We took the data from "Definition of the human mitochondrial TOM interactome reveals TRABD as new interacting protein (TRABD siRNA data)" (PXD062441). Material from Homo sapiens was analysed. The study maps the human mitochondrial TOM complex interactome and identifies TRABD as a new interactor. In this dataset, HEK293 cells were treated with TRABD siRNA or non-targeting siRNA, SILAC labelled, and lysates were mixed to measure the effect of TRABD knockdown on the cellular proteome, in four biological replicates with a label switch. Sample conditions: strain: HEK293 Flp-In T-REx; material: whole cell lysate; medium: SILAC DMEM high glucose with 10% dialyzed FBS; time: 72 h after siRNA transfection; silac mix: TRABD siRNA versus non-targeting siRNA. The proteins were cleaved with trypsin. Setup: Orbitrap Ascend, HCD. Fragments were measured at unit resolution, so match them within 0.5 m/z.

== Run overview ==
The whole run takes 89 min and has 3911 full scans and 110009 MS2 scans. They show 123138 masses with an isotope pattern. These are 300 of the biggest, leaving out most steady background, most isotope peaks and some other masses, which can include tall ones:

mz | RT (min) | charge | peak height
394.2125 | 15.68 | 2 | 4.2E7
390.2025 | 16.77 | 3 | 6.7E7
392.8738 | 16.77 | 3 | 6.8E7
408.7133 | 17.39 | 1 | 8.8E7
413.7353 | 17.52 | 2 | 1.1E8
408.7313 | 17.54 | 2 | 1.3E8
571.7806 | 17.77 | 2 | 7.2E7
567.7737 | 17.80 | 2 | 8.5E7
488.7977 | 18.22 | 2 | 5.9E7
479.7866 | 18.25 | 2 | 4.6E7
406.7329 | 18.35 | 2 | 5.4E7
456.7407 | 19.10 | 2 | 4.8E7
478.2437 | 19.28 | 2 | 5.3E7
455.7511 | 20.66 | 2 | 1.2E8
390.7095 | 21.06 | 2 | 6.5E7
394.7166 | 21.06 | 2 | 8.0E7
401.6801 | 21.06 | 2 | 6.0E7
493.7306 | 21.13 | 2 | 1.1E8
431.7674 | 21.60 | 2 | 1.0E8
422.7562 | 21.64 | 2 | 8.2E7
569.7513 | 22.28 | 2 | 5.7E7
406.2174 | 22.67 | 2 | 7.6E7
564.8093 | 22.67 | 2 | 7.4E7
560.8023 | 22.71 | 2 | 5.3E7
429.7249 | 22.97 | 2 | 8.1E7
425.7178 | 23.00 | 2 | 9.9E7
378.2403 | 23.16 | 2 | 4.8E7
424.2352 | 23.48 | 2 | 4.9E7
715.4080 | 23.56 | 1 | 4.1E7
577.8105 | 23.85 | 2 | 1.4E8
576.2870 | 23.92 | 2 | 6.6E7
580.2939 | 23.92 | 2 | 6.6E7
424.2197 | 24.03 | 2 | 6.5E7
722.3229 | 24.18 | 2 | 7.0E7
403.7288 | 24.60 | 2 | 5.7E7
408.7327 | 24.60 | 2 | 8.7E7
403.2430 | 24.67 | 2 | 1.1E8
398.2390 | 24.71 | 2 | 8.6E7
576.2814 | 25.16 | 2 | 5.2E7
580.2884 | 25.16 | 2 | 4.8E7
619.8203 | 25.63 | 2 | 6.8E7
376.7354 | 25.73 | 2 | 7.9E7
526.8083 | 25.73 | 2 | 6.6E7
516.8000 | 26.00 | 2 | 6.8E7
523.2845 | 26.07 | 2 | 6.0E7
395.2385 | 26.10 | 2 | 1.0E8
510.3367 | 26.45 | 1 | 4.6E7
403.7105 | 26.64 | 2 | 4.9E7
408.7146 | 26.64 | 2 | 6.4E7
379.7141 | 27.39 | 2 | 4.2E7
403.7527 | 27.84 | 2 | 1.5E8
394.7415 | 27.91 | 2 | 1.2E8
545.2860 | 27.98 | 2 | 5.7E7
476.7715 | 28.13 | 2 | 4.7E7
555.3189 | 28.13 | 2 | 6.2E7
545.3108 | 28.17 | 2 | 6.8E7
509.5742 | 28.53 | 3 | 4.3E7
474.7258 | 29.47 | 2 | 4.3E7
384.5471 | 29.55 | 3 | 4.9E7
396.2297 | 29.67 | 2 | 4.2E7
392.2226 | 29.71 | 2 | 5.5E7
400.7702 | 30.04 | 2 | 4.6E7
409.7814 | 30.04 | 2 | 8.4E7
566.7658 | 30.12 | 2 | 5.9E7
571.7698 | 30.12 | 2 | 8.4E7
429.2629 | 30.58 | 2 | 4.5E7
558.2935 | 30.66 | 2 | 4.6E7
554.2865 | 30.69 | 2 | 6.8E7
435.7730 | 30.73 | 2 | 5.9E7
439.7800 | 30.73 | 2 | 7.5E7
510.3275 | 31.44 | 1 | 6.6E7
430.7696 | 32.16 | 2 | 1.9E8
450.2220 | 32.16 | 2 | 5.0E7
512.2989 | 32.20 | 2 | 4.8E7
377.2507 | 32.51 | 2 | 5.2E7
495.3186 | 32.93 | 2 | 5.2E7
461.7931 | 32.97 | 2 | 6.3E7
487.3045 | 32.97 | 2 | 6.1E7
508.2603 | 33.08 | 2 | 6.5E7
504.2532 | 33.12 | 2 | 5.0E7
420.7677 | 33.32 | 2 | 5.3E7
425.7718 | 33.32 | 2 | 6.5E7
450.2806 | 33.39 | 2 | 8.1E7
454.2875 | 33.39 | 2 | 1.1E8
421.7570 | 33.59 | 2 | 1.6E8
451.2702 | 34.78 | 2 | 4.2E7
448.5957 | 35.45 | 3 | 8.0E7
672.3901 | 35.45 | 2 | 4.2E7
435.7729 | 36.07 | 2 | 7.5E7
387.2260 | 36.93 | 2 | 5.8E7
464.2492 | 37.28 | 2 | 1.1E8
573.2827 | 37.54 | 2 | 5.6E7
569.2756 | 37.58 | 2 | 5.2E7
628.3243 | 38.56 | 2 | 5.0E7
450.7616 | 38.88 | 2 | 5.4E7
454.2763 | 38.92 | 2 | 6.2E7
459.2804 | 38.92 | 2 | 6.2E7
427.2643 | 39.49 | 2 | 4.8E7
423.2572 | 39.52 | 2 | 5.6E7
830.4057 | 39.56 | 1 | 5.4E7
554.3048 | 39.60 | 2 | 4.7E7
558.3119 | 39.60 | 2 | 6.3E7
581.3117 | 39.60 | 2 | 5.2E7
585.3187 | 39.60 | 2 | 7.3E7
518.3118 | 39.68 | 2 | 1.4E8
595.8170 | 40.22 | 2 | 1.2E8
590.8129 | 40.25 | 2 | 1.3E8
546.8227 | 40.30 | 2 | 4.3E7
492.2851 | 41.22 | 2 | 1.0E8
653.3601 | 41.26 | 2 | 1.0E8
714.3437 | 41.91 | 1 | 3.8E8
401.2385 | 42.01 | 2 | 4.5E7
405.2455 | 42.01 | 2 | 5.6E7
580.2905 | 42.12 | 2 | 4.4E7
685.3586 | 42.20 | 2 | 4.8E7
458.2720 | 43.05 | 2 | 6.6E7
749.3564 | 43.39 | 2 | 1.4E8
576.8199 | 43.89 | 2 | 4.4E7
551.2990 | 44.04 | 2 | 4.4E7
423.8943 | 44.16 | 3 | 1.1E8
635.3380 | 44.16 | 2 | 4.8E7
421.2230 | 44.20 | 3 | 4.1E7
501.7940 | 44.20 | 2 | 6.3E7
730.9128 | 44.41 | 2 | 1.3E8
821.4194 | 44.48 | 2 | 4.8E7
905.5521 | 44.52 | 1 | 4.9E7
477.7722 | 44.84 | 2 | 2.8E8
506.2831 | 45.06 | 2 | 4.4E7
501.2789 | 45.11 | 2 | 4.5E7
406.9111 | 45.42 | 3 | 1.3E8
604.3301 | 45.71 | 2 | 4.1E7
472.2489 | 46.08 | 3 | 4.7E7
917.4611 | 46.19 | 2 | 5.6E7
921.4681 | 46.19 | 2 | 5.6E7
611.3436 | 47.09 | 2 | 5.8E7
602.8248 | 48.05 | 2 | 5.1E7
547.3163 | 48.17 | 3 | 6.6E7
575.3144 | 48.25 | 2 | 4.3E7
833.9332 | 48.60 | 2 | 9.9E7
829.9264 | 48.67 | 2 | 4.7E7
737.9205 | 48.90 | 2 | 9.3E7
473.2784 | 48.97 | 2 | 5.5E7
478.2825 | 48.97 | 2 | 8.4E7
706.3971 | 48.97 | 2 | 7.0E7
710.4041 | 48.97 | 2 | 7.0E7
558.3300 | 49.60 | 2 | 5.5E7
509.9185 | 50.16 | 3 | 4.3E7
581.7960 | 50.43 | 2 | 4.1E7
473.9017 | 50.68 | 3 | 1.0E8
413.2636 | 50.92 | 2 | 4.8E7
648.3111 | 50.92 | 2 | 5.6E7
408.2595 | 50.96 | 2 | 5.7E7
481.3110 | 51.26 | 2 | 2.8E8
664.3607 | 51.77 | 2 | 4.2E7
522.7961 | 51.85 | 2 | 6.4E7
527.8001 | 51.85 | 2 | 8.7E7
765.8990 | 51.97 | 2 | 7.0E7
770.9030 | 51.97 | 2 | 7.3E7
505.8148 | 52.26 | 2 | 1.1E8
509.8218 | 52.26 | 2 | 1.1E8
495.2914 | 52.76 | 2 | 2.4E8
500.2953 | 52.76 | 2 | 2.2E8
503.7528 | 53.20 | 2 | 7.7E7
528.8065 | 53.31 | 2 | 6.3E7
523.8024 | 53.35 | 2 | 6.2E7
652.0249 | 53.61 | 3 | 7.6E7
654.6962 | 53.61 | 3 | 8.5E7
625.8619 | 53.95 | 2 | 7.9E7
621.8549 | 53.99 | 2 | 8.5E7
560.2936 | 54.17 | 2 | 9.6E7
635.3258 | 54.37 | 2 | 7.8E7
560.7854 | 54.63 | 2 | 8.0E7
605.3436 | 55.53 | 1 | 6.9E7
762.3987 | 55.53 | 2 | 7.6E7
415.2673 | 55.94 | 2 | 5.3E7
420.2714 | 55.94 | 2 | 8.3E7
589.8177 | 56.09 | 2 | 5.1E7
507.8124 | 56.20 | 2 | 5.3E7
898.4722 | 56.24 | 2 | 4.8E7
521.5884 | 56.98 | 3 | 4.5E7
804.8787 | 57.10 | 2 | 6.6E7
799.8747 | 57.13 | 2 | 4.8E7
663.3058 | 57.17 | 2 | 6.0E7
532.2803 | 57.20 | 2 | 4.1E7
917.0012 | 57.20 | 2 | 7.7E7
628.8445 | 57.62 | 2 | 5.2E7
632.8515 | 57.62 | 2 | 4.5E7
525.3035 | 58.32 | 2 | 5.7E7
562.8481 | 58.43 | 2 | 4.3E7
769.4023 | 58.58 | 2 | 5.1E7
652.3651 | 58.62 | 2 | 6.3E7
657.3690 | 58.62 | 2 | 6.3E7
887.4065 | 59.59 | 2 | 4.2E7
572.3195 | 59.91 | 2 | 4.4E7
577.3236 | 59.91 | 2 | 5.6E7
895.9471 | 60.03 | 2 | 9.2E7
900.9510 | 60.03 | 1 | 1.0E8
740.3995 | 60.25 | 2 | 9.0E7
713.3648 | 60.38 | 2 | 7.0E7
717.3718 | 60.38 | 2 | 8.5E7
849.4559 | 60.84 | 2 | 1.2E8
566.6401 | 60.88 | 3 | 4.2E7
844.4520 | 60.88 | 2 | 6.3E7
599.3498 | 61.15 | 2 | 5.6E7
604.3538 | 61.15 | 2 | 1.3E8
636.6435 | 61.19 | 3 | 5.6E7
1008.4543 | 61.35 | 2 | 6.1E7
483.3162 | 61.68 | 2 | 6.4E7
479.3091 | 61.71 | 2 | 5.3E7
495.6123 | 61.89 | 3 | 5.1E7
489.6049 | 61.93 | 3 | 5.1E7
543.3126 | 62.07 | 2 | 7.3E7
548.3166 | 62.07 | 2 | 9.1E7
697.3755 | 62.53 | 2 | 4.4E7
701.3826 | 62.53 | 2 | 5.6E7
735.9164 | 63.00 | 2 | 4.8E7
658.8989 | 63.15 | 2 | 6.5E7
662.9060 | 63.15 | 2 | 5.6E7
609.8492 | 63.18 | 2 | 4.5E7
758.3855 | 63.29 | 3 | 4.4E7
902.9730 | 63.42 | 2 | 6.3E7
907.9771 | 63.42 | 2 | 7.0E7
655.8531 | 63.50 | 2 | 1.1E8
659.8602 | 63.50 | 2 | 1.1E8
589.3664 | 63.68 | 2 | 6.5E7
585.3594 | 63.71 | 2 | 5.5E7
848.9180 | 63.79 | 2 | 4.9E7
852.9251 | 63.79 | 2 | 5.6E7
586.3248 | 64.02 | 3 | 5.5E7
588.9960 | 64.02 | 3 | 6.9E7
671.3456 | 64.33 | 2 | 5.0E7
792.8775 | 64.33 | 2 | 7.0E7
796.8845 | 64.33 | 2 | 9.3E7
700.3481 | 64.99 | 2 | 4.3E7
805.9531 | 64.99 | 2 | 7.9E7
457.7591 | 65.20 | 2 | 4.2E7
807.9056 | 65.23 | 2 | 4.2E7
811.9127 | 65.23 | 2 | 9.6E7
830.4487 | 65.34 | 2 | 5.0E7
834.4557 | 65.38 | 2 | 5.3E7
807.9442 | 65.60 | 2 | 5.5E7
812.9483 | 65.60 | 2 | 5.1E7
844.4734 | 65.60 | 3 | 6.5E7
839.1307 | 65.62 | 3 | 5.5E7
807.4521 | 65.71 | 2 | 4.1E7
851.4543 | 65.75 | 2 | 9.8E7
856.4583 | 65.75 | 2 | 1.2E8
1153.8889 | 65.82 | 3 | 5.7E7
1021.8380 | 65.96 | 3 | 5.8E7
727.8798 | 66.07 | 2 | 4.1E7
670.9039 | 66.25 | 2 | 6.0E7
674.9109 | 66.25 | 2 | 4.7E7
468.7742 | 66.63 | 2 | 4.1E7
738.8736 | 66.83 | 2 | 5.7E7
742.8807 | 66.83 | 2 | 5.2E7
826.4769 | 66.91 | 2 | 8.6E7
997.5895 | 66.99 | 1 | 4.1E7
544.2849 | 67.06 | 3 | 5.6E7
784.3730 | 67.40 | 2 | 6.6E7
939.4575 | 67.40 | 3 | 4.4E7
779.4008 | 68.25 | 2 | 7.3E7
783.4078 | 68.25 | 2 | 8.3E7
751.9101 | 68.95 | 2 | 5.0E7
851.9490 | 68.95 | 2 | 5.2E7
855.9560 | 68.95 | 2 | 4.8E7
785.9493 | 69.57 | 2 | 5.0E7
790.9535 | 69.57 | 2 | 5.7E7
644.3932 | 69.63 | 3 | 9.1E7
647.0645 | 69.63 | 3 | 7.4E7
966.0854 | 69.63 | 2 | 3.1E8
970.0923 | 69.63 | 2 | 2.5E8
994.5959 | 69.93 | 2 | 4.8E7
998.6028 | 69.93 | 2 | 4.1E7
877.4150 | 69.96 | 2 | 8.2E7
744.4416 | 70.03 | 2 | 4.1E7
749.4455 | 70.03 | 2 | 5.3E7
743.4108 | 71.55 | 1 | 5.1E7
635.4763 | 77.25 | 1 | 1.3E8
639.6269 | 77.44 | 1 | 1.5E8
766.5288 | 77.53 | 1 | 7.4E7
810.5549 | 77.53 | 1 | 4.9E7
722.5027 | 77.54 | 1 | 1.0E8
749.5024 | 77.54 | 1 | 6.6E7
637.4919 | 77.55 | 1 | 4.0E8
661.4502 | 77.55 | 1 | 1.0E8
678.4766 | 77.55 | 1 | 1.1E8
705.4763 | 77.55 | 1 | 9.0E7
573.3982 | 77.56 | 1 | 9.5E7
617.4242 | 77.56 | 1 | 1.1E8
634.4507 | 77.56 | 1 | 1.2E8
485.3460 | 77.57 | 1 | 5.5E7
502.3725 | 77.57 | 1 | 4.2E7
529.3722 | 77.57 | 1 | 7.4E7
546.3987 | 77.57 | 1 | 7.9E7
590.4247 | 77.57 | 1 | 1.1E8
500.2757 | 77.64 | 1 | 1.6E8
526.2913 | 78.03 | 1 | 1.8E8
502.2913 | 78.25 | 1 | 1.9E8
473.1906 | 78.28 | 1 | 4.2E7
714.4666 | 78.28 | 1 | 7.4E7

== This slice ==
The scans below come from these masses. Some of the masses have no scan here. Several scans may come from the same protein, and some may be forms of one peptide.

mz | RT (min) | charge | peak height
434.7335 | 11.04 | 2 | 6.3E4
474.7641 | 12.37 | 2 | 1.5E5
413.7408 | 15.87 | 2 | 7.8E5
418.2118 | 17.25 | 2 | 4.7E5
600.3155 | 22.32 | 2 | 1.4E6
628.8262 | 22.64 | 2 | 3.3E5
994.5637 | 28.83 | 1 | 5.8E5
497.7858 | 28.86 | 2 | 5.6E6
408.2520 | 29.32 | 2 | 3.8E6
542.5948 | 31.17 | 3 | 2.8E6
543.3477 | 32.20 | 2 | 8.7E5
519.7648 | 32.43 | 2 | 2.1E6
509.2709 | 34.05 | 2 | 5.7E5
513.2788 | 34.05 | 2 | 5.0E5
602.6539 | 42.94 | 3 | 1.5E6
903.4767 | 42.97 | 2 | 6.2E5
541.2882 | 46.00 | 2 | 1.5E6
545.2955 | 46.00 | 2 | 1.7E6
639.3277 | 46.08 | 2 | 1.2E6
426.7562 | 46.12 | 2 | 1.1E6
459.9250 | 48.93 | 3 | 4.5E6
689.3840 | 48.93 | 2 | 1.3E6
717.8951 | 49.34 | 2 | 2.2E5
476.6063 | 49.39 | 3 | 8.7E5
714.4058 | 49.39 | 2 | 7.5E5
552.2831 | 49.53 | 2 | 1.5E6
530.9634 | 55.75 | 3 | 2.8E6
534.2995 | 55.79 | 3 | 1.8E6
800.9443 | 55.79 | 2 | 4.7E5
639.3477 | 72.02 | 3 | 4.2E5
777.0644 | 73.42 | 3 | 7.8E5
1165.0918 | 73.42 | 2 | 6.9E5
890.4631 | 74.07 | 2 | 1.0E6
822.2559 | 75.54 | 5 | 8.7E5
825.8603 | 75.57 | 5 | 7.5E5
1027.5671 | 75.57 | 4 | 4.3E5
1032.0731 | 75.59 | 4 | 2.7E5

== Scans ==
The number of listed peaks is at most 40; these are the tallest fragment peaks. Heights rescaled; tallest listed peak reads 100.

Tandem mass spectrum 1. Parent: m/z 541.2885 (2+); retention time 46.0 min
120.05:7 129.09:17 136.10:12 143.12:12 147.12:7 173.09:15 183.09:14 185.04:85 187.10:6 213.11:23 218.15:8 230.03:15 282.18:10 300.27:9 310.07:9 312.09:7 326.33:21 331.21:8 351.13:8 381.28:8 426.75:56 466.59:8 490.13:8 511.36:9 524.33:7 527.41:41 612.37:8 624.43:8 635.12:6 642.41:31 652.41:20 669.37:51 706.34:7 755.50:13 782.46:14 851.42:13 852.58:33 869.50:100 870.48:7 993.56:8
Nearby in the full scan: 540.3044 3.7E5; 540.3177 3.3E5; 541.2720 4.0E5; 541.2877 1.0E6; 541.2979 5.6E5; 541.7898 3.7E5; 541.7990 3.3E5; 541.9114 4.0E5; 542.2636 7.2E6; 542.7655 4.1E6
Ranking:
1. LVSLGTC[+57.0215]FGK (99%)
Labelled peaks: y1 147.12, y3 351.13, y4 511.36, y5 612.37, y6 669.37, y7 782.46, y8 869.50, b2 213.11, b3 300.27, y1-H2O 129.09, y2-NH3 187.10, y6-NH3 652.41, y6-H2O++ 326.33, y8-H2O 851.42, b3-H2O 282.18, a2 185.04, Imm-F 120.05, y8 M+1 870.48

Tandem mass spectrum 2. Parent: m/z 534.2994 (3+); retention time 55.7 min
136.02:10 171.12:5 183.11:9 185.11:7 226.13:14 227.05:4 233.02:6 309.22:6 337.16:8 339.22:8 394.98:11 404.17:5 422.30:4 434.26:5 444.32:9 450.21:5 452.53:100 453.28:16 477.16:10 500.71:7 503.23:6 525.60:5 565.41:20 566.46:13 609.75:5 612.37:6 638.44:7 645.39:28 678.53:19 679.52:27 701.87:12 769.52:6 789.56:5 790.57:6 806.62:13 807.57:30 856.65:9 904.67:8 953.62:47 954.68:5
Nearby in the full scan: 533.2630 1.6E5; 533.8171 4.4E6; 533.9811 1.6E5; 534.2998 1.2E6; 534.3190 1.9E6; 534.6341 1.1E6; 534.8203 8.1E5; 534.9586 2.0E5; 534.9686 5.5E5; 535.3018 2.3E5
Ranking:
1. TPIAAGHPSMNLLLR[+10.0083] (99%)
Labelled peaks: y1 185.11, y5 638.44, y6 769.52, y7 856.65, y8 953.62, y8++ 477.16, y11++ 609.75, y12++ 645.39, y13++ 701.87, y14+++ 500.71, y10-H2O++ 565.41, a2 171.12, y8 M+1 954.68

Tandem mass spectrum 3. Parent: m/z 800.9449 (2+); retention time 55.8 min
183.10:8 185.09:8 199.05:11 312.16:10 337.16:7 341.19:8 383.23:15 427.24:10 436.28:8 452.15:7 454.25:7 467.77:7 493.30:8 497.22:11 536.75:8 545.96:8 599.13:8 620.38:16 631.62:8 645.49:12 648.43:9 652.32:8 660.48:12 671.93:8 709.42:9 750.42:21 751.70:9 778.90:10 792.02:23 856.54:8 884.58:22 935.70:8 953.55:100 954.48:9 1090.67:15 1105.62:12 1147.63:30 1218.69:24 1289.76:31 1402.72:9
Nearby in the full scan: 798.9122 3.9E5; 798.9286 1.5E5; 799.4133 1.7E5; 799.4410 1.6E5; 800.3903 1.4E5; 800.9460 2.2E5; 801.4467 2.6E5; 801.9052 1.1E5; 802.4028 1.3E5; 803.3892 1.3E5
The same neutral mass as scan 2, in a different charge state and at about the same time. Shared peaks include scan 2's y1, y7, y8 and y12++.
Ranking:
1. TPIAAGHPSMNLLLR[+10.0083] (99%)
Labelled peaks: y1 185.09, y7 856.54, y8 953.55, y9 1090.67, y9++ 545.96, y10 1147.63, y11 1218.69, y12 1289.76, y12++ 645.49, y13 1402.72, y14++ 750.42, b2 199.05, b3 312.16, b4 383.23, b5 454.25, b7 648.43, b13++ 652.32, y9-H2O++ 536.75, b5-H2O 436.28, b6-H2O 493.30, y5-H2O or a7 620.38, precursor-H2O++ 792.02, y8 M+1 954.48

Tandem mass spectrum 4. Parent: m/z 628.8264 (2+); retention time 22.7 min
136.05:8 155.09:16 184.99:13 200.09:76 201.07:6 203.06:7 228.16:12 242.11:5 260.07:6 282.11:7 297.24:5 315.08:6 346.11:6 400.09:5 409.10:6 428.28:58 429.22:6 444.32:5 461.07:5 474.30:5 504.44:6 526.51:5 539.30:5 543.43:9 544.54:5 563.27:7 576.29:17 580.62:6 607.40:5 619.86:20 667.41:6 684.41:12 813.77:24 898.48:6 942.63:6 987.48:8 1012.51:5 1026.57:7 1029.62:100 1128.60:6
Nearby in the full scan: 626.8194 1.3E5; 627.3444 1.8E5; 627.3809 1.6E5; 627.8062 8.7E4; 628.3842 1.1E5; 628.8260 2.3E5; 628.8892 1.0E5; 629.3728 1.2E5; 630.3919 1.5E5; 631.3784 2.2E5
Ranking:
1. [+57.0215]-AVSEEQQPALK (85%)
Labelled peaks: y2 260.07, y4 428.28, y6 684.41, y7 813.77, y8 942.63, y9 1029.62, y10 1128.60, b2 228.16, b3 315.08, b4 444.32, y2-H2O 242.11, y5-NH3 539.30, y6-NH3 667.41, y9-NH3 1012.51, b3-H2O 297.24, a2 200.09, a8 898.48, precursor-H2O++ 619.86, y4 M+1 429.22

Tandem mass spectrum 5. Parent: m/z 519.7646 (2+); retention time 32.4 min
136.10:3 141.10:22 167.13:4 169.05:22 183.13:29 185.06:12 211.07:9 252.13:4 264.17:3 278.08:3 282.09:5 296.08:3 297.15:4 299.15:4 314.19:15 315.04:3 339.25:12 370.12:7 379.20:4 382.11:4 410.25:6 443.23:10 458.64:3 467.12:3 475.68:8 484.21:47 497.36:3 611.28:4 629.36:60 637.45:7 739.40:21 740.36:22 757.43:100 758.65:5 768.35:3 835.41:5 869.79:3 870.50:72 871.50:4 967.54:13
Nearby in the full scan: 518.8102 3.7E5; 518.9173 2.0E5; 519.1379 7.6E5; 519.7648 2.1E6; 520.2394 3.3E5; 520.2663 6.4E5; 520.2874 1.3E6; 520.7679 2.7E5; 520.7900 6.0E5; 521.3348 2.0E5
Ranking:
1. APIQWEER[+10.0083] (99%)
Labelled peaks: y1 185.06, y2 314.19, y3 443.23, y4 629.36, y5 757.43, y5++ 379.20, y6 870.50, y7 967.54, y7++ 484.21, b2 169.05, b3 282.09, b4 410.25, y1-H2O 167.13, y2-NH3 297.15, y4-H2O 611.28, y5-H2O 739.40, y5-NH3 740.36, b3-H2O 264.17, a2 141.10, y6 M+1 871.50

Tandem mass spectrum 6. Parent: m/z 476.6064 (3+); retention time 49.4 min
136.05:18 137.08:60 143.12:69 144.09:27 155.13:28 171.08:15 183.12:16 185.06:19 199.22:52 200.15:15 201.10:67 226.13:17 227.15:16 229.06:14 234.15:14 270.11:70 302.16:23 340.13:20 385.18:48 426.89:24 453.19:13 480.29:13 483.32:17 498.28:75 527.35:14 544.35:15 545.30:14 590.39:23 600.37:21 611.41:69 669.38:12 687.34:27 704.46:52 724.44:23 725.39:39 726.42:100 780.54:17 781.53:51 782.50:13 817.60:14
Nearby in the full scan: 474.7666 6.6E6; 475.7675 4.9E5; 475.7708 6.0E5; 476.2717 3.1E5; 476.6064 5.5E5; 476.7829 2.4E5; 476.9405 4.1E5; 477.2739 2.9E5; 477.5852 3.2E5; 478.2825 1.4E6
Ranking:
1. DLK[+8.0142]PQNLLIDDK[+8.0142] (99%)
Labelled peaks: y1 155.13, y2 270.11, y3 385.18, y4 498.28, y5 611.41, y6 724.44, y10++ 600.37, b2 229.06, b3++ 183.12, b5 590.39, b6 704.46, b7 817.60, y1-H2O 137.08, y4-H2O 480.29, b6-NH3 687.34, a2 201.10

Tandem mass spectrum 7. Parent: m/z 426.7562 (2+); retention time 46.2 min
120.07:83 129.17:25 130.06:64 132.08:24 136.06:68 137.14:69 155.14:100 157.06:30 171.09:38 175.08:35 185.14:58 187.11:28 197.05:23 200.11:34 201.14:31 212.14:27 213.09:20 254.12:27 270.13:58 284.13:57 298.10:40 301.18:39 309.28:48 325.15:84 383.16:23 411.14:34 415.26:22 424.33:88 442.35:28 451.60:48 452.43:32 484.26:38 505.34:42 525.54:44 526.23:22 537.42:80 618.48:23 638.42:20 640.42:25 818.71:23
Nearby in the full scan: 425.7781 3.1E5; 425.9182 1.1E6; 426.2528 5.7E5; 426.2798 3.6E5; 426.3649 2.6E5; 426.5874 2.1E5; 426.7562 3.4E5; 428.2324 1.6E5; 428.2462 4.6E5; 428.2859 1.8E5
Ranking:
1. EWLVAVK[+8.0142] (99%)
Labelled peaks: y1 155.14, y2 254.12, y3 325.15, y4 424.33, y5 537.42, y1-H2O 137.14, b2-H2O 298.10, b3-H2O 411.14

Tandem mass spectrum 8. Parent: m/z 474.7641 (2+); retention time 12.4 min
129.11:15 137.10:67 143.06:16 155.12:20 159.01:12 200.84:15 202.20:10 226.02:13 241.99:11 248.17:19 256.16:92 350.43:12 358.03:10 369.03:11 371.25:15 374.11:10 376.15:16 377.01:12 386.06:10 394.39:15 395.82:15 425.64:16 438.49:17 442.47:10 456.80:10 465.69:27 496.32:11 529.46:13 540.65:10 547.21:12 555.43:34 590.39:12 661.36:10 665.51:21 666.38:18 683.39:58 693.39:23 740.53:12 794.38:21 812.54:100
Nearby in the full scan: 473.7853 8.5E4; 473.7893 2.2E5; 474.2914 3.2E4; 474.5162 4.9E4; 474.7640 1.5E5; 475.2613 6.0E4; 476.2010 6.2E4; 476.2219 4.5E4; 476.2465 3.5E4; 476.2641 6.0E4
Ranking:
1. K[+8.0142]EQLADAR[+10.0083] (99%)
Labelled peaks: y2 256.16, y3 371.25, y4 442.47, y5 555.43, y6 683.39, y7 812.54, b3 394.39, b6 693.39, b2-H2O 248.17, b3-H2O 376.15, y6-H2O or a6 665.51, precursor-H2O++ 465.69

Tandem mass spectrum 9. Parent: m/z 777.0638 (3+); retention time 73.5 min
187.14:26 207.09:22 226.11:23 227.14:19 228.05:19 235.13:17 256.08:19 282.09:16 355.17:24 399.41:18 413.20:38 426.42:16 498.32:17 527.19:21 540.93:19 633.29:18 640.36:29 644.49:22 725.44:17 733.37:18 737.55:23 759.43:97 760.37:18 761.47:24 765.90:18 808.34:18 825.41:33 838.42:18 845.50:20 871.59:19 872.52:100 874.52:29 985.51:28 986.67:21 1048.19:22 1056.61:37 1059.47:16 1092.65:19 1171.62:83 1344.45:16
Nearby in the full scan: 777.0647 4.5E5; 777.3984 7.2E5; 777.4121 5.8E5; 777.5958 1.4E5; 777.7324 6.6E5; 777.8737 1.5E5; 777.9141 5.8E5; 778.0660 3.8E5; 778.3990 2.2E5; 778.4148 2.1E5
Ranking:
1. YAPTEAQLNAVDALIDSMSLAK[+8.0142] (99%)
Labelled peaks: y2 226.11, y4 426.42, y6 644.49, y7 759.43, y8 872.52, y9 985.51, y10 1056.61, y11 1171.62, y20++ 1048.19, b2 235.13, b6 633.29, b7 761.47, b8 874.52, b10 1059.47, a2 207.09, a7 733.37, y7 M+1 760.37, y9 M+1 986.67

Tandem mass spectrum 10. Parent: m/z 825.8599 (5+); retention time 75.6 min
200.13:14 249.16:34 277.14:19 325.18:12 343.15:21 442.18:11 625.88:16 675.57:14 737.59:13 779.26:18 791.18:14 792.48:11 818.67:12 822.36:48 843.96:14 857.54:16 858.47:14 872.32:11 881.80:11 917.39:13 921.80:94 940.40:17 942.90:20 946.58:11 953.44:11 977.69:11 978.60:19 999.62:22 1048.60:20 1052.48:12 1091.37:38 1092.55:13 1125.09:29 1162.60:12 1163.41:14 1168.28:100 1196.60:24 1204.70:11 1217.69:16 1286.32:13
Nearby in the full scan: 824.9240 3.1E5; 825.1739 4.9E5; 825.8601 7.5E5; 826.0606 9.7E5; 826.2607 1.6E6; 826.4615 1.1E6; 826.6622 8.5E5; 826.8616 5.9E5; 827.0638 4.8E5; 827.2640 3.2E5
Ranking:
1. QVDVPTLTGAFGILAAHVPTLQVLR[+10.0083]PGLVVVHAEDGTTSK[+8.0142] (90%)
Labelled peaks: y9 953.44, y10 1052.48, y12++ 625.88, y22++ 1168.28, y22+++ 779.26, y23++ 1217.69, y24++ 1286.32, y25+++ 881.80, y27+++ 942.90, y29+++ 999.62, y30+++ 1048.60, y32+++ 1091.37, y33+++ 1125.09, y35+++ 1196.60, b4 442.18, b27+++ 921.80, a2 200.13, b3-H2O or y3-H2O 325.18, y3 or b3 343.15, precursor-H2O^5 822.36

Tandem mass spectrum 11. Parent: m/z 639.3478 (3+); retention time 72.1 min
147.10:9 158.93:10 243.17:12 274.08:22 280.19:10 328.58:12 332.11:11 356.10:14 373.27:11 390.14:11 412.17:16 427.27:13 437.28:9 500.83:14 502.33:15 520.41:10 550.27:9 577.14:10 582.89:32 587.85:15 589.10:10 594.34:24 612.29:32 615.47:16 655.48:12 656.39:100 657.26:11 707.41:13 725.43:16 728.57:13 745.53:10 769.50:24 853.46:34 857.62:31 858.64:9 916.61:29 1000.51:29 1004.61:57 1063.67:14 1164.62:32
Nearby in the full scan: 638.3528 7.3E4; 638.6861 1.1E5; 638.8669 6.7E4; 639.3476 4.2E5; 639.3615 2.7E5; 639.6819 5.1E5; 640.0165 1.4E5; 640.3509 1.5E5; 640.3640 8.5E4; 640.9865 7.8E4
Ranking:
1. K[+8.0142]C[+57.0215]DISLQFFLPFSLGK[+8.0142] (99%)
Labelled peaks: y6 656.39, y7 769.50, y8 916.61, y9 1063.67, b3 412.17, b5 612.29, b6 725.43, b7 853.46, b7++ 427.27, b8 1000.51, b8++ 500.83, b5-H2O 594.34, b6-H2O 707.41, y5++ or b2-NH3 280.19, y6 M+1 657.26

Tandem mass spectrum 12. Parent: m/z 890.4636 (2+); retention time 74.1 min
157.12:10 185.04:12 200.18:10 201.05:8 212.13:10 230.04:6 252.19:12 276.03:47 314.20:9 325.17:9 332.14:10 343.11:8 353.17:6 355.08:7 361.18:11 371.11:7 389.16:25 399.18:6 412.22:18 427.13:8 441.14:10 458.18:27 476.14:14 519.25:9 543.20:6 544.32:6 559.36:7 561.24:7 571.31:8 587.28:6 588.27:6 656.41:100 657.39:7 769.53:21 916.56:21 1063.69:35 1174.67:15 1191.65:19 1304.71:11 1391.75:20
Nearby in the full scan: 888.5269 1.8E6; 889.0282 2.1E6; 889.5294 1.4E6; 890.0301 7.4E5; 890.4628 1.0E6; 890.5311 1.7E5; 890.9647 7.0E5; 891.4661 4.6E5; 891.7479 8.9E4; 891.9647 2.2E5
Against scan 11, the neutral mass is about 136.11 Da lighter. The peaks in common include that scan's y6, y7, y8 and y9. Moved by the same mass: that scan's b3 to 276.03 (b2 here), b5 to 476.14 (b4 here).
Ranking:
1. C[+57.0215]DISLQFFLPFSLGK[+8.0142] (99%)
Labelled peaks: y2 212.13, y3 325.17, y4 412.22, y5 559.36, y6 656.41, y7 769.53, y8 916.56, y9 1063.69, y10 1191.65, y11 1304.71, y12 1391.75, b2 276.03, b3 389.16, b4 476.14, y10-NH3 1174.67, y10-H2O++ 587.28, b3-H2O 371.11, b4-H2O 458.18, b5-H2O 571.31, a3 361.18, a5 561.24, y6 M+1 657.39

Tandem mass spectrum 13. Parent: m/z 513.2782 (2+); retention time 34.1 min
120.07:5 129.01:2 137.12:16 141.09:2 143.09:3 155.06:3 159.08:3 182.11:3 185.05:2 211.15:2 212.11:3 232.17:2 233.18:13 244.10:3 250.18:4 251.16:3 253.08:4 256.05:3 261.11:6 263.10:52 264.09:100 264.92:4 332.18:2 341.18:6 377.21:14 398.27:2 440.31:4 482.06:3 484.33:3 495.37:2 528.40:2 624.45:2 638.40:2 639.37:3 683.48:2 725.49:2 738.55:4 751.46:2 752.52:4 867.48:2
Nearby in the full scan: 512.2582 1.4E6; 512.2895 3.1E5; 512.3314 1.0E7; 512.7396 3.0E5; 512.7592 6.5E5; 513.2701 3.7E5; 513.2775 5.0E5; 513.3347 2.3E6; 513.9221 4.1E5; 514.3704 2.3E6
Ranking:
1. ASENAIVWK[+8.0142] (90%)
Labelled peaks: y1 155.06, y2 341.18, y3 440.31, y5 624.45, y6 738.55, y7 867.48, y1-H2O 137.12, b2-H2O 141.09

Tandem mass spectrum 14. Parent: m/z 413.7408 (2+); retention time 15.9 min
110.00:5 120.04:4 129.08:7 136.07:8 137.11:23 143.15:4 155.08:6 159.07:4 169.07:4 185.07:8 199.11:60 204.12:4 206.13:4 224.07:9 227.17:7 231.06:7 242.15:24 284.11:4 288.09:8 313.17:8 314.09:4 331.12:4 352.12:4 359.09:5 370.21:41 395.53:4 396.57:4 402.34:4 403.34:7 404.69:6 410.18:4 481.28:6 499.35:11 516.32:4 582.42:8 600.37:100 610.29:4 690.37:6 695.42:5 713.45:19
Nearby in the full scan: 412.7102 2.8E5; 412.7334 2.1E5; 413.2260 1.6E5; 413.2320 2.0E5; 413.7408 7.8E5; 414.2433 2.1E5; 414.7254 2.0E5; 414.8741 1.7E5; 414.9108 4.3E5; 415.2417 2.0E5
Ranking:
1. LITEGASK[+8.0142] (99%)
Labelled peaks: y1 155.08, y2 242.15, y3 313.17, y4 370.21, y5 499.35, y6 600.37, y7 713.45, b2 227.17, y1-H2O 137.11, y2-H2O 224.07, y4-H2O 352.12, y5-H2O 481.28, y7-H2O 695.42, a2 199.11, precursor-H2O++ 404.69

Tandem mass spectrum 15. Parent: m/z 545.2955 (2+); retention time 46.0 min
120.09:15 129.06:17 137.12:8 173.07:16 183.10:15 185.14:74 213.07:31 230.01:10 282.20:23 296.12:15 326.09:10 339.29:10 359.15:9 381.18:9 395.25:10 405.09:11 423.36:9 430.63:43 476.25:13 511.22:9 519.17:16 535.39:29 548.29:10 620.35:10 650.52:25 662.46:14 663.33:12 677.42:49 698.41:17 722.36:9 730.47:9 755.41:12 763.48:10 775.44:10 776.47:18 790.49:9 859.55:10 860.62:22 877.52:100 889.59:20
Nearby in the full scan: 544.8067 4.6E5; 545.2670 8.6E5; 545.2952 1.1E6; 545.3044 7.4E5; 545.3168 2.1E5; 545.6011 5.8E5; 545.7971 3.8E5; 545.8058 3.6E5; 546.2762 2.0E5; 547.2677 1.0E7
Compared with scan 1, this peptide measures about 8.01 Da heavier. Shared peaks include scan 1's b2. Shifted by that mass: scan 1's y3 to 359.15, y4 to 519.17, y5 to 620.35, y6 to 677.42, y7 to 790.49.
Ranking:
1. LVSLGTC[+57.0215]FGK[+8.0142] (99%)
Labelled peaks: y3 359.15, y4 519.17, y5 620.35, y6 677.42, y6++ 339.29, y7 790.49, y8 877.52, b2 213.07, y1-H2O 137.12, b3-H2O 282.20, b4-H2O 395.25, a2 185.14, Imm-F 120.09

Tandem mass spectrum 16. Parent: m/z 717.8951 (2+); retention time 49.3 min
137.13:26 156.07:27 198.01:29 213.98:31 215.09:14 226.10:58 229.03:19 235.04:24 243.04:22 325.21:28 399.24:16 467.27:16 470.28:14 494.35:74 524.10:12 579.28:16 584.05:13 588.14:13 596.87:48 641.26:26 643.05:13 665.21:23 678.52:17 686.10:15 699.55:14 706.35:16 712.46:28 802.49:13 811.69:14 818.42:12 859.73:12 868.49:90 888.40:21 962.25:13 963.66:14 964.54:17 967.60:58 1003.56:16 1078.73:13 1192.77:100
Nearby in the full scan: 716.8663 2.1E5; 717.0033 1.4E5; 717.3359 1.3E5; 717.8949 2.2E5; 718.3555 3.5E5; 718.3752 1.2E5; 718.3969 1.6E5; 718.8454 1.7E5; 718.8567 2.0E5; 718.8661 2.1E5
Ranking:
1. [+57.0215]-ANPQVGVAFPHIK (35%)
Labelled peaks: y4 494.35, y5 641.26, y6 712.46, y8 868.49, y9 967.60, y11 1192.77, y11++ 596.87, b2 243.04, b2-NH3 226.10, b7-NH3 706.35

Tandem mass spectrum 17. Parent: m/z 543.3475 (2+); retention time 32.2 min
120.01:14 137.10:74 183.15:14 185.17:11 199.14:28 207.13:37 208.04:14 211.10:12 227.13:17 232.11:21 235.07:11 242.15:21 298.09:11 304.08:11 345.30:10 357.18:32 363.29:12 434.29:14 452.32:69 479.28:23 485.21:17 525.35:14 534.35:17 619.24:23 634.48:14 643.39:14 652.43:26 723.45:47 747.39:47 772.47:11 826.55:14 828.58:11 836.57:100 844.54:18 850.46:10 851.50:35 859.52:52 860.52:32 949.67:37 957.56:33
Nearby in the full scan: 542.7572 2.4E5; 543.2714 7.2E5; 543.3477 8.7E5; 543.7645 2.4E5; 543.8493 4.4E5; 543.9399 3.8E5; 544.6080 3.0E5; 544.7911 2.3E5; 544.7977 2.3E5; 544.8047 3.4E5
Ranking:
1. K[+8.0142]LLAAEPLSK[+8.0142] (99%)
Labelled peaks: y2 242.15, y4 452.32, y6 652.43, y7 723.45, y8 836.57, y9 949.67, b3 363.29, b6 634.48, b8 844.54, y1-H2O 137.10, b3-H2O 345.30, b8-H2O 826.55, b4 or y4-H2O 434.29, precursor-H2O++ 534.35

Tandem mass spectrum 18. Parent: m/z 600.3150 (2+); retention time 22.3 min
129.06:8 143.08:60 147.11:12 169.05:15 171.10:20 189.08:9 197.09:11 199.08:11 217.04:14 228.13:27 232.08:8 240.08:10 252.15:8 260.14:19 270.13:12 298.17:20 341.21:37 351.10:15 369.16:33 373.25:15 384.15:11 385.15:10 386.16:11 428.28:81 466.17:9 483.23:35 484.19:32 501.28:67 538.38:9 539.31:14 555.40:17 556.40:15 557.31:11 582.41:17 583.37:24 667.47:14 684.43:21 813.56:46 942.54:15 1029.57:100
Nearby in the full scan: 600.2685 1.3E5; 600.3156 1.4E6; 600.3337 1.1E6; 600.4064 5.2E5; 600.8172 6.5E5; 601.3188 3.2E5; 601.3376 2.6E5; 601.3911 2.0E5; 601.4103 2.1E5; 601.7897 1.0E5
Compared with scan 4, the neutral mass is about 57.02 Da lighter. Shared peaks include scan 4's y2, y4, y6, y7, y8 and y9. Shifted by that mass: that scan's b2 to 171.10.
Ranking:
1. AVSEEQQPALK (99%)
Labelled peaks: y1 147.11, y2 260.14, y4 428.28, y5 556.40, y6 684.43, y7 813.56, y8 942.54, y9 1029.57, b2 171.10, y1-H2O 129.06, y5-H2O 538.38, y5-NH3 539.31, y6-NH3 667.47, b3-H2O 240.08, b4-H2O 369.16, a2 143.08

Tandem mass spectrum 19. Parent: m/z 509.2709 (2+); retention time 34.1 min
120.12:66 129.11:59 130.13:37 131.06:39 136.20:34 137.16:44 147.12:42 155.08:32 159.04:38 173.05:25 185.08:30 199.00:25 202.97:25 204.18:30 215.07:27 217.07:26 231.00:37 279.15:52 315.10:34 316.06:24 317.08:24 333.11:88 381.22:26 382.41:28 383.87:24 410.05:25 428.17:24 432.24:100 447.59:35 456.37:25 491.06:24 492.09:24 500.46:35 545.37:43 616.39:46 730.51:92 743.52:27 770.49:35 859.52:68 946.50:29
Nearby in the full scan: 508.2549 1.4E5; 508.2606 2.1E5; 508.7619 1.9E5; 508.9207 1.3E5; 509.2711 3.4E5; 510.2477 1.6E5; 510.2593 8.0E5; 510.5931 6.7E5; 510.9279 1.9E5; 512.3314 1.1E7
Relative to scan 13, the neutral mass is about 8.01 Da lighter. Shifted by that mass: that scan's y1 to 147.12, y2 to 333.11, y3 to 432.24, y5 to 616.39, y6 to 730.51.
Ranking:
1. ASENAIVWK (99%)
Labelled peaks: y1 147.12, y2 333.11, y3 432.24, y4 545.37, y5 616.39, y6 730.51, y7 859.52, y8 946.50, y1-H2O 129.11, y2-H2O 315.10, a2 131.06, precursor-H2O++ 500.46

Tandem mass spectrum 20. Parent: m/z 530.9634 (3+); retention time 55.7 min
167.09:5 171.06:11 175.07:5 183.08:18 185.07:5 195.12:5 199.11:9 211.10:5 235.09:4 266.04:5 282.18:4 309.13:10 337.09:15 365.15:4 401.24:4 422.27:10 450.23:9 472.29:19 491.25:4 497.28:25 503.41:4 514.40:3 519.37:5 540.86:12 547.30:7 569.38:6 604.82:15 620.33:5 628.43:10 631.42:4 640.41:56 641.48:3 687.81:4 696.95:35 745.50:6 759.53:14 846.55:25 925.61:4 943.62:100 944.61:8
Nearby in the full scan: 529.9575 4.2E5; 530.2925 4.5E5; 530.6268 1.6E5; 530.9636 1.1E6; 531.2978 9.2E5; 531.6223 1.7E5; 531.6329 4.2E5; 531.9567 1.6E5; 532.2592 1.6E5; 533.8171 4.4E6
Compared with scan 3, the neutral mass is about 10.01 Da lighter. The peaks in common include that scan's b2. Moved by the same mass, divided by the ion's charge: scan 3's y1 to 175.07, y7 to 846.55, y8 to 943.62, y9++ to 540.86, y12++ to 640.41.
Ranking:
1. TPIAAGHPSMNLLLR (99%)
Labelled peaks: y1 175.07, y3 401.24, y4 514.40, y5 628.43, y6 759.53, y7 846.55, y8 943.62, y8++ 472.29, y9++ 540.86, y10++ 569.38, y11++ 604.82, y12++ 640.41, y13++ 696.95, b2 199.11, y8-H2O 925.61, y8 M+1 944.61

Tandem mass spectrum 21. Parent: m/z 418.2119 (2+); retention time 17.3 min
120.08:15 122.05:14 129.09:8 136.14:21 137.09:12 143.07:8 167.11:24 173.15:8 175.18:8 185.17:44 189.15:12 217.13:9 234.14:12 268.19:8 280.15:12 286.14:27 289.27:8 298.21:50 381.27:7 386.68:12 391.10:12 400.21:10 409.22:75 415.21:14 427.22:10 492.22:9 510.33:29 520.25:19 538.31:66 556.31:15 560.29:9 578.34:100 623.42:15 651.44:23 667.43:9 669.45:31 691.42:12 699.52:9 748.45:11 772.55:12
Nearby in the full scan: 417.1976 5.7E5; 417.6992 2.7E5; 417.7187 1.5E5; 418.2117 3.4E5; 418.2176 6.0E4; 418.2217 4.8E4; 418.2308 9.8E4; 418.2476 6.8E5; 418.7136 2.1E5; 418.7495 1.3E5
Ranking:
1. SGIYETR[+10.0083] (99%)
Labelled peaks: y1 185.17, y2 286.14, y3 415.21, y4 578.34, y5 691.42, y6 748.45, b6 651.44, y1-H2O 167.11, y2-H2O 268.19, y4-H2O 560.29, precursor-H2O++ 409.22, Imm-Y 136.14

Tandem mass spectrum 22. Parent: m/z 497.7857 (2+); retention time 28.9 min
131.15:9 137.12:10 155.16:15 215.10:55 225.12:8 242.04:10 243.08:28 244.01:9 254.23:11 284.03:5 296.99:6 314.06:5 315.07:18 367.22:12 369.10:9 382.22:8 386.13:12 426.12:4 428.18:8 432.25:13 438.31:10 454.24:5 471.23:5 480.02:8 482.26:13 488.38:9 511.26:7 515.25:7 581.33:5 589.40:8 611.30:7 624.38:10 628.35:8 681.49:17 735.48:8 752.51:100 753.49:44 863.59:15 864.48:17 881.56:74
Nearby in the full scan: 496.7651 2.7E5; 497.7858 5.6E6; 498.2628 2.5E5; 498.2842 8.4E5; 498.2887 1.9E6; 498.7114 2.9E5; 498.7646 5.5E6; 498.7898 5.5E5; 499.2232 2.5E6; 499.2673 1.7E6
Ranking:
1. IEANEALVK[+8.0142] (99%)
Labelled peaks: y1 155.16, y2 254.23, y3 367.22, y4 438.31, y6 681.49, y7 752.51, y8 881.56, b2 243.08, b3 314.06, b4 428.18, b6 628.35, y1-H2O 137.12, y7-NH3 735.48, y8-H2O 863.59, y8-NH3 864.48, y8-H2O++ 432.25, b2-H2O 225.12, b6-NH3 611.30, a2 215.10, y7 M+1 753.49

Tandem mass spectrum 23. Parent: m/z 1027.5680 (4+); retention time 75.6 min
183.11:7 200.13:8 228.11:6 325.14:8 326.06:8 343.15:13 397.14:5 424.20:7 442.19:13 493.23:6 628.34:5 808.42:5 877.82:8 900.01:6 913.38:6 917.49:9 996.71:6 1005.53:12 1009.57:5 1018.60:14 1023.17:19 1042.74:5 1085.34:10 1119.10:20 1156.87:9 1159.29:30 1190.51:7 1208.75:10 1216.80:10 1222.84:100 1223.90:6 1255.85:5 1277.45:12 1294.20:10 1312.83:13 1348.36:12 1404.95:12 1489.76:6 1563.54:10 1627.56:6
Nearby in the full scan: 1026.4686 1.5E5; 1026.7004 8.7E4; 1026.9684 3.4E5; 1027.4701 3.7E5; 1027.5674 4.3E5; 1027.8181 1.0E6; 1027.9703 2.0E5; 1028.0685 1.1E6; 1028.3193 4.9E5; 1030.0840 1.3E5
Compared with scan 10, this peptide measures about 18.02 Da lighter. The peaks in common include scan 10's b4. Shifted by that mass, divided by the ion's charge: scan 10's y22++ to 1159.29, y23++ to 1208.75, y24++ to 1277.45, y32+++ to 1085.34, y33+++ to 1119.10.
Ranking:
1. QVDVPTLTGAFGILAAHVPTLQVLRPGLVVVHAEDGTTSK (90%)
Labelled peaks: y5 493.23, y8 808.42, y22++ 1159.29, y23++ 1208.75, y24++ 1277.45, y25++ 1312.83, y27++ 1404.95, y29++ 1489.76, y30++ 1563.54, y32++ 1627.56, y32+++ 1085.34, y33+++ 1119.10, y35+++ 1190.51, y36+++ 1222.84, y37+++ 1255.85, y38+++ 1294.20, b2 228.11, b3 343.15, b4 442.19, y36-H2O+++ 1216.80, b3-H2O 325.14, b4-H2O 424.20, a2 200.13, y34+++ or b23-NH3++ 1156.87, y26++ or b26++ 1348.36, precursor-H2O++++ 1023.17

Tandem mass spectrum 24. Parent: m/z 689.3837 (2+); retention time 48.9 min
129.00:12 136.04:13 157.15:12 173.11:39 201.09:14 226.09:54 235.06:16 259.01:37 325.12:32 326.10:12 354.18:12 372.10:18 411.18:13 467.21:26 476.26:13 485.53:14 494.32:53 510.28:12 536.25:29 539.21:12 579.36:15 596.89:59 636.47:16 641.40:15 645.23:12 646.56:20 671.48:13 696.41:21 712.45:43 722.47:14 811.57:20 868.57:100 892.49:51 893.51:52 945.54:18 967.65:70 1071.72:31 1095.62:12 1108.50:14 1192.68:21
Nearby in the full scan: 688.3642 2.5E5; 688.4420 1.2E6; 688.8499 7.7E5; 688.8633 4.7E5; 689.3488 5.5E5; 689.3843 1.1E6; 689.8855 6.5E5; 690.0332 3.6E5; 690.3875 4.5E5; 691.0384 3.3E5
Ranking:
1. ANPQVGVAFPHIK (99%)
Labelled peaks: y4 494.32, y5 641.40, y6 712.45, y7 811.57, y8 868.57, y9 967.65, y10 1095.62, y11 1192.68, y11++ 596.89, b4 411.18, b5 510.28, y4-H2O 476.26

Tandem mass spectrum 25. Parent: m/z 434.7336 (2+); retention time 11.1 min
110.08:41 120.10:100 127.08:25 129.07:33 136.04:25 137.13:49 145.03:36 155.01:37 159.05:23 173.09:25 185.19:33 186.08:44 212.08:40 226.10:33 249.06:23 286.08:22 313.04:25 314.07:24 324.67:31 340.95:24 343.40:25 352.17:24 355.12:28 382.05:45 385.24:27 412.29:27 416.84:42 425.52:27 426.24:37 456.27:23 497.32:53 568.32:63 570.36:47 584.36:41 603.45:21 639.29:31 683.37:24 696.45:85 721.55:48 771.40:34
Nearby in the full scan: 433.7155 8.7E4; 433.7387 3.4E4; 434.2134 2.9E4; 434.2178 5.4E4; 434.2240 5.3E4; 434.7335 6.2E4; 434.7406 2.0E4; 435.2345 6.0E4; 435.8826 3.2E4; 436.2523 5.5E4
Ranking:
1. ATGAAAAEAK[+8.0142] (99%)
Labelled peaks: y2 226.10, y3 355.12, y5 497.32, y5++ 249.06, y6 568.32, y7 639.29, y8 696.45, b2 173.09, y1-H2O 137.13, b3-H2O 212.08, a2 145.03, y1 or b2-H2O 155.01, precursor-H2O++ 425.52

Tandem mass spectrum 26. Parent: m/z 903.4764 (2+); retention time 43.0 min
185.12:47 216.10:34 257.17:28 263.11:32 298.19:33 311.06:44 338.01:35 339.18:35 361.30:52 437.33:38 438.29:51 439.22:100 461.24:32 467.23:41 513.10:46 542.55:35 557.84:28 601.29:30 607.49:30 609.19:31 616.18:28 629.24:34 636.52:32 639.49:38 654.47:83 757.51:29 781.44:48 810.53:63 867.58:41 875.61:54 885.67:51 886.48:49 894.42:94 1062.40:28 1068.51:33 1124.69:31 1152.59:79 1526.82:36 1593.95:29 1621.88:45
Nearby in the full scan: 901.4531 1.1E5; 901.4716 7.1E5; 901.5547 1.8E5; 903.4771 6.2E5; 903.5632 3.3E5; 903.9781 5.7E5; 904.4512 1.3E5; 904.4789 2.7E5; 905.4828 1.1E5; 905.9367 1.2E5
Ranking:
1. IR[+10.0083]LESEEEGVPSTAIR[+10.0083] (99%)
Labelled peaks: y1 185.12, y2 298.19, y6 654.47, y8 810.53, y10 1068.51, y14 1526.82, b7 867.58, b10 1152.59, b15 1621.88, a15 1593.95, precursor-H2O++ 894.42

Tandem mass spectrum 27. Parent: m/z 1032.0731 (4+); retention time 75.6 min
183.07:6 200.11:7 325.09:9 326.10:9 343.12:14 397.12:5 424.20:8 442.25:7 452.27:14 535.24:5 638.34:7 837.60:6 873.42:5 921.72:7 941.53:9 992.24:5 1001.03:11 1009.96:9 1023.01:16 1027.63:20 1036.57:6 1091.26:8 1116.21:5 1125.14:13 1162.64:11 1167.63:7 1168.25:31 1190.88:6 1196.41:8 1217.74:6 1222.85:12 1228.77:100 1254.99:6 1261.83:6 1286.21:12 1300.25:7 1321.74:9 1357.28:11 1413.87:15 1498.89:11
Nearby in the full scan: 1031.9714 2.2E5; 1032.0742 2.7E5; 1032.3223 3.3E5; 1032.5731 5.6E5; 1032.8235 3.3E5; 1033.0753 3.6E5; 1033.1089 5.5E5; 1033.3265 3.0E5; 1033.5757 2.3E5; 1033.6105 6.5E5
Same neutral mass as scan 10, at another charge and at about the same time. Shared peaks include scan 10's b4, b27+++, y22++, y23++, y24++, y32+++, y33+++ and y35+++.
Ranking:
1. QVDVPTLTGAFGILAAHVPTLQVLR[+10.0083]PGLVVVHAEDGTTSK[+8.0142] (90%)
Labelled peaks: y22++ 1168.25, y23++ 1217.74, y24++ 1286.21, y25++ 1321.74, y26++ 1357.28, y27++ 1413.87, y29++ 1498.89, y32+++ 1091.26, y33+++ 1125.14, y34+++ 1162.64, y35+++ 1196.41, y36+++ 1228.77, y38+++ 1300.25, b4 442.25, b27+++ 921.72, y36-H2O+++ 1222.85, b4-H2O 424.20, a2 200.11, b3-H2O or y3-H2O 325.09, y3 or b3 343.12, precursor-H2O++++ 1027.63

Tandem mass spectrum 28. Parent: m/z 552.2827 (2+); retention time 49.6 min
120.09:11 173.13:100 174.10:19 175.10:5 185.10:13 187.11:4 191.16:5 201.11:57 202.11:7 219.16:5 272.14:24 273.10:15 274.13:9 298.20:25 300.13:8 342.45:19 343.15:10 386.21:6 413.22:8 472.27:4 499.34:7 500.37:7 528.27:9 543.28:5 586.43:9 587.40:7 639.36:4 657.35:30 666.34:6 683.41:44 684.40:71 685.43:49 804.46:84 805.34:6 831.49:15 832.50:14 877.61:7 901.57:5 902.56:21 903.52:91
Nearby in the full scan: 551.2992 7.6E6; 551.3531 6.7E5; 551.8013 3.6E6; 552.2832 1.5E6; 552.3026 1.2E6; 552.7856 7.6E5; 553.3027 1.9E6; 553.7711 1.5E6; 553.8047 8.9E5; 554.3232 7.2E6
Ranking:
1. SLVFEDDLR[+10.0083] (99%)
Labelled peaks: y1 185.10, y2 298.20, y3 413.22, y4 528.27, y5 657.35, y6 804.46, y7 903.52, b2 201.11, b3 300.13, y5-H2O 639.36, b8-H2O 901.57, a2 173.13, a3 272.14, precursor-H2O++ 543.28, Imm-F 120.09, y6 M+1 805.34

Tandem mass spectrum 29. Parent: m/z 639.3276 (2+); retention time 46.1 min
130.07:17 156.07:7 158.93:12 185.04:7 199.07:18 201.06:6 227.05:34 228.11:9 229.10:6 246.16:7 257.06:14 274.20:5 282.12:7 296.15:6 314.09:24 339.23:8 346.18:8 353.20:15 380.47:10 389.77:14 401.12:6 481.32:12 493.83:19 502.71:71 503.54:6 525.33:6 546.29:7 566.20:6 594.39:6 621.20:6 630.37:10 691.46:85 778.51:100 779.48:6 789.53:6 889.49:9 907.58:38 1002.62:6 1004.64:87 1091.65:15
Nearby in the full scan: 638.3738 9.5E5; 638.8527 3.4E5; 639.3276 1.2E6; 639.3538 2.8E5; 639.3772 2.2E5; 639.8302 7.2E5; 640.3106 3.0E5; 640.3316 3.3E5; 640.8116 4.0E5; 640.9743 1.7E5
Ranking:
1. WSPESPLQAPR[+10.0083] (99%)
Labelled peaks: y1 185.04, y2 282.12, y4 481.32, y5 594.39, y6 691.46, y6++ 346.18, y7 778.51, y7++ 389.77, y8 907.58, y9 1004.64, y9++ 502.71, y10 1091.65, y10++ 546.29, b2 274.20, y8-H2O 889.49, y9-H2O++ 493.83, a2 246.16, b3-H2O or y3 353.20, precursor-H2O++ 630.37

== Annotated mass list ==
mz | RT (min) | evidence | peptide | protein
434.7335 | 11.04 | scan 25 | ATGAAAAEAK[+8.0142] | ABCF1
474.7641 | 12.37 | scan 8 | K[+8.0142]EQLADAR[+10.0083] | TOP1
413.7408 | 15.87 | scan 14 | LITEGASK[+8.0142] | IDH3A
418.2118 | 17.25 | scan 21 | SGIYETR[+10.0083] | AP2M1
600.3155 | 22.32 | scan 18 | AVSEEQQPALK | ABCF1
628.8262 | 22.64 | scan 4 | [+57.0215]-AVSEEQQPALK | ABCF1
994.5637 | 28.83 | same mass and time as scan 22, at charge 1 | IEANEALVK[+8.0142] | ATP5F1D
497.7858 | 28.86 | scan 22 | IEANEALVK[+8.0142] | ATP5F1D
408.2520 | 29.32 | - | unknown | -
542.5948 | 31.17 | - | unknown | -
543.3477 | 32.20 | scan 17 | K[+8.0142]LLAAEPLSK[+8.0142] | COLGALT1
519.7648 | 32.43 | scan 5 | APIQWEER[+10.0083] | IDH3A
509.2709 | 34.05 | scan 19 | ASENAIVWK | AP2M1
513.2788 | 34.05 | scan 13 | ASENAIVWK[+8.0142] | AP2M1
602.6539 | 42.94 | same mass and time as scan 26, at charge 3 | IR[+10.0083]LESEEEGVPSTAIR[+10.0083] | CDK1
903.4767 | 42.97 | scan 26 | IR[+10.0083]LESEEEGVPSTAIR[+10.0083] | CDK1
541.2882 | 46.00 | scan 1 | LVSLGTC[+57.0215]FGK | NIP7
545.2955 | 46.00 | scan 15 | LVSLGTC[+57.0215]FGK[+8.0142] | NIP7
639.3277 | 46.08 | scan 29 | WSPESPLQAPR[+10.0083] | COLGALT1
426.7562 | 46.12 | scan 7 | EWLVAVK[+8.0142] | COLGALT1
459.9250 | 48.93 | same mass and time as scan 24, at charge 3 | ANPQVGVAFPHIK | XRCC5
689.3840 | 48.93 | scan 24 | ANPQVGVAFPHIK | XRCC5
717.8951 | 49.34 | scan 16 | [+57.0215]-ANPQVGVAFPHIK (only a guess) | XRCC5, if the peptide is right
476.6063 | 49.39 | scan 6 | DLK[+8.0142]PQNLLIDDK[+8.0142] | CDK1
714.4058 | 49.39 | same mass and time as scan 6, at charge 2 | DLK[+8.0142]PQNLLIDDK[+8.0142] | CDK1
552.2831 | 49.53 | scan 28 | SLVFEDDLR[+10.0083] | COLGALT1
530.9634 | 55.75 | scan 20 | TPIAAGHPSMNLLLR | IDH3A
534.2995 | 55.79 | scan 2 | TPIAAGHPSMNLLLR[+10.0083] | IDH3A
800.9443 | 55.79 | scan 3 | TPIAAGHPSMNLLLR[+10.0083] | IDH3A
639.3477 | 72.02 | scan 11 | K[+8.0142]C[+57.0215]DISLQFFLPFSLGK[+8.0142] | XRCC5
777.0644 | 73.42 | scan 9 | YAPTEAQLNAVDALIDSMSLAK[+8.0142] | XRCC5
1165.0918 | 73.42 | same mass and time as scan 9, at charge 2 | YAPTEAQLNAVDALIDSMSLAK[+8.0142] | XRCC5
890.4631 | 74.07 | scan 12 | C[+57.0215]DISLQFFLPFSLGK[+8.0142] | XRCC5
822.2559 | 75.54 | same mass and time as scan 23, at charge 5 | QVDVPTLTGAFGILAAHVPTLQVLRPGLVVVHAEDGTTSK | ATP5F1D
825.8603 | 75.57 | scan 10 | QVDVPTLTGAFGILAAHVPTLQVLR[+10.0083]PGLVVVHAEDGTTSK[+8.0142] | ATP5F1D
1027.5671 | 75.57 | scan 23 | QVDVPTLTGAFGILAAHVPTLQVLRPGLVVVHAEDGTTSK | ATP5F1D
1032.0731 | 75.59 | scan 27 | QVDVPTLTGAFGILAAHVPTLQVLR[+10.0083]PGLVVVHAEDGTTSK[+8.0142] | ATP5F1D

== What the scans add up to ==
- Scans 2, 3, 5, 14 and 20: 3 peptides of Isocitrate dehydrogenase [NAD] subunit alpha, mitochondrial (IDH3A, P50213). These scans cover residues 59-66, 101-115 and 170-177 of its 366 residues.
- Scans 4, 18 and 25: 2 peptides of ATP-binding cassette sub-family F member 1 (ABCF1, Q8NE71). These scans cover residues 164-174 and 421-430 of its 845 residues.
- Scans 6 and 26: 2 peptides of Cyclin-dependent kinase 1 (CDK1, P06493). These scans cover residues 35-50 and 128-139 of its 297 residues.
- Scans 7, 17, 28 and 29: 4 peptides of Procollagen galactosyltransferase 1 (COLGALT1, Q8NBJ5). These scans cover residues 43-53, 103-109, 431-439 and 508-517 of its 622 residues.
- Scans 9, 11, 12 and 24: 4 peptides of X-ray repair cross-complementing protein 5 (XRCC5, P13010). These scans cover residues 156-171, 401-413 and 444-465 of its 732 residues. Scan 16 may belong here too.
- Scans 10, 22, 23 and 27: 2 peptides of ATP synthase F(1) complex subunit delta, mitochondrial (ATP5F1D, P30049). These scans cover residues 57-96 and 157-165 of its 168 residues.
- Scans 13, 19 and 21: 2 peptides of AP-2 complex subunit mu (AP2M1, Q96CW1). These scans cover residues 346-354 and 428-434 of its 435 residues.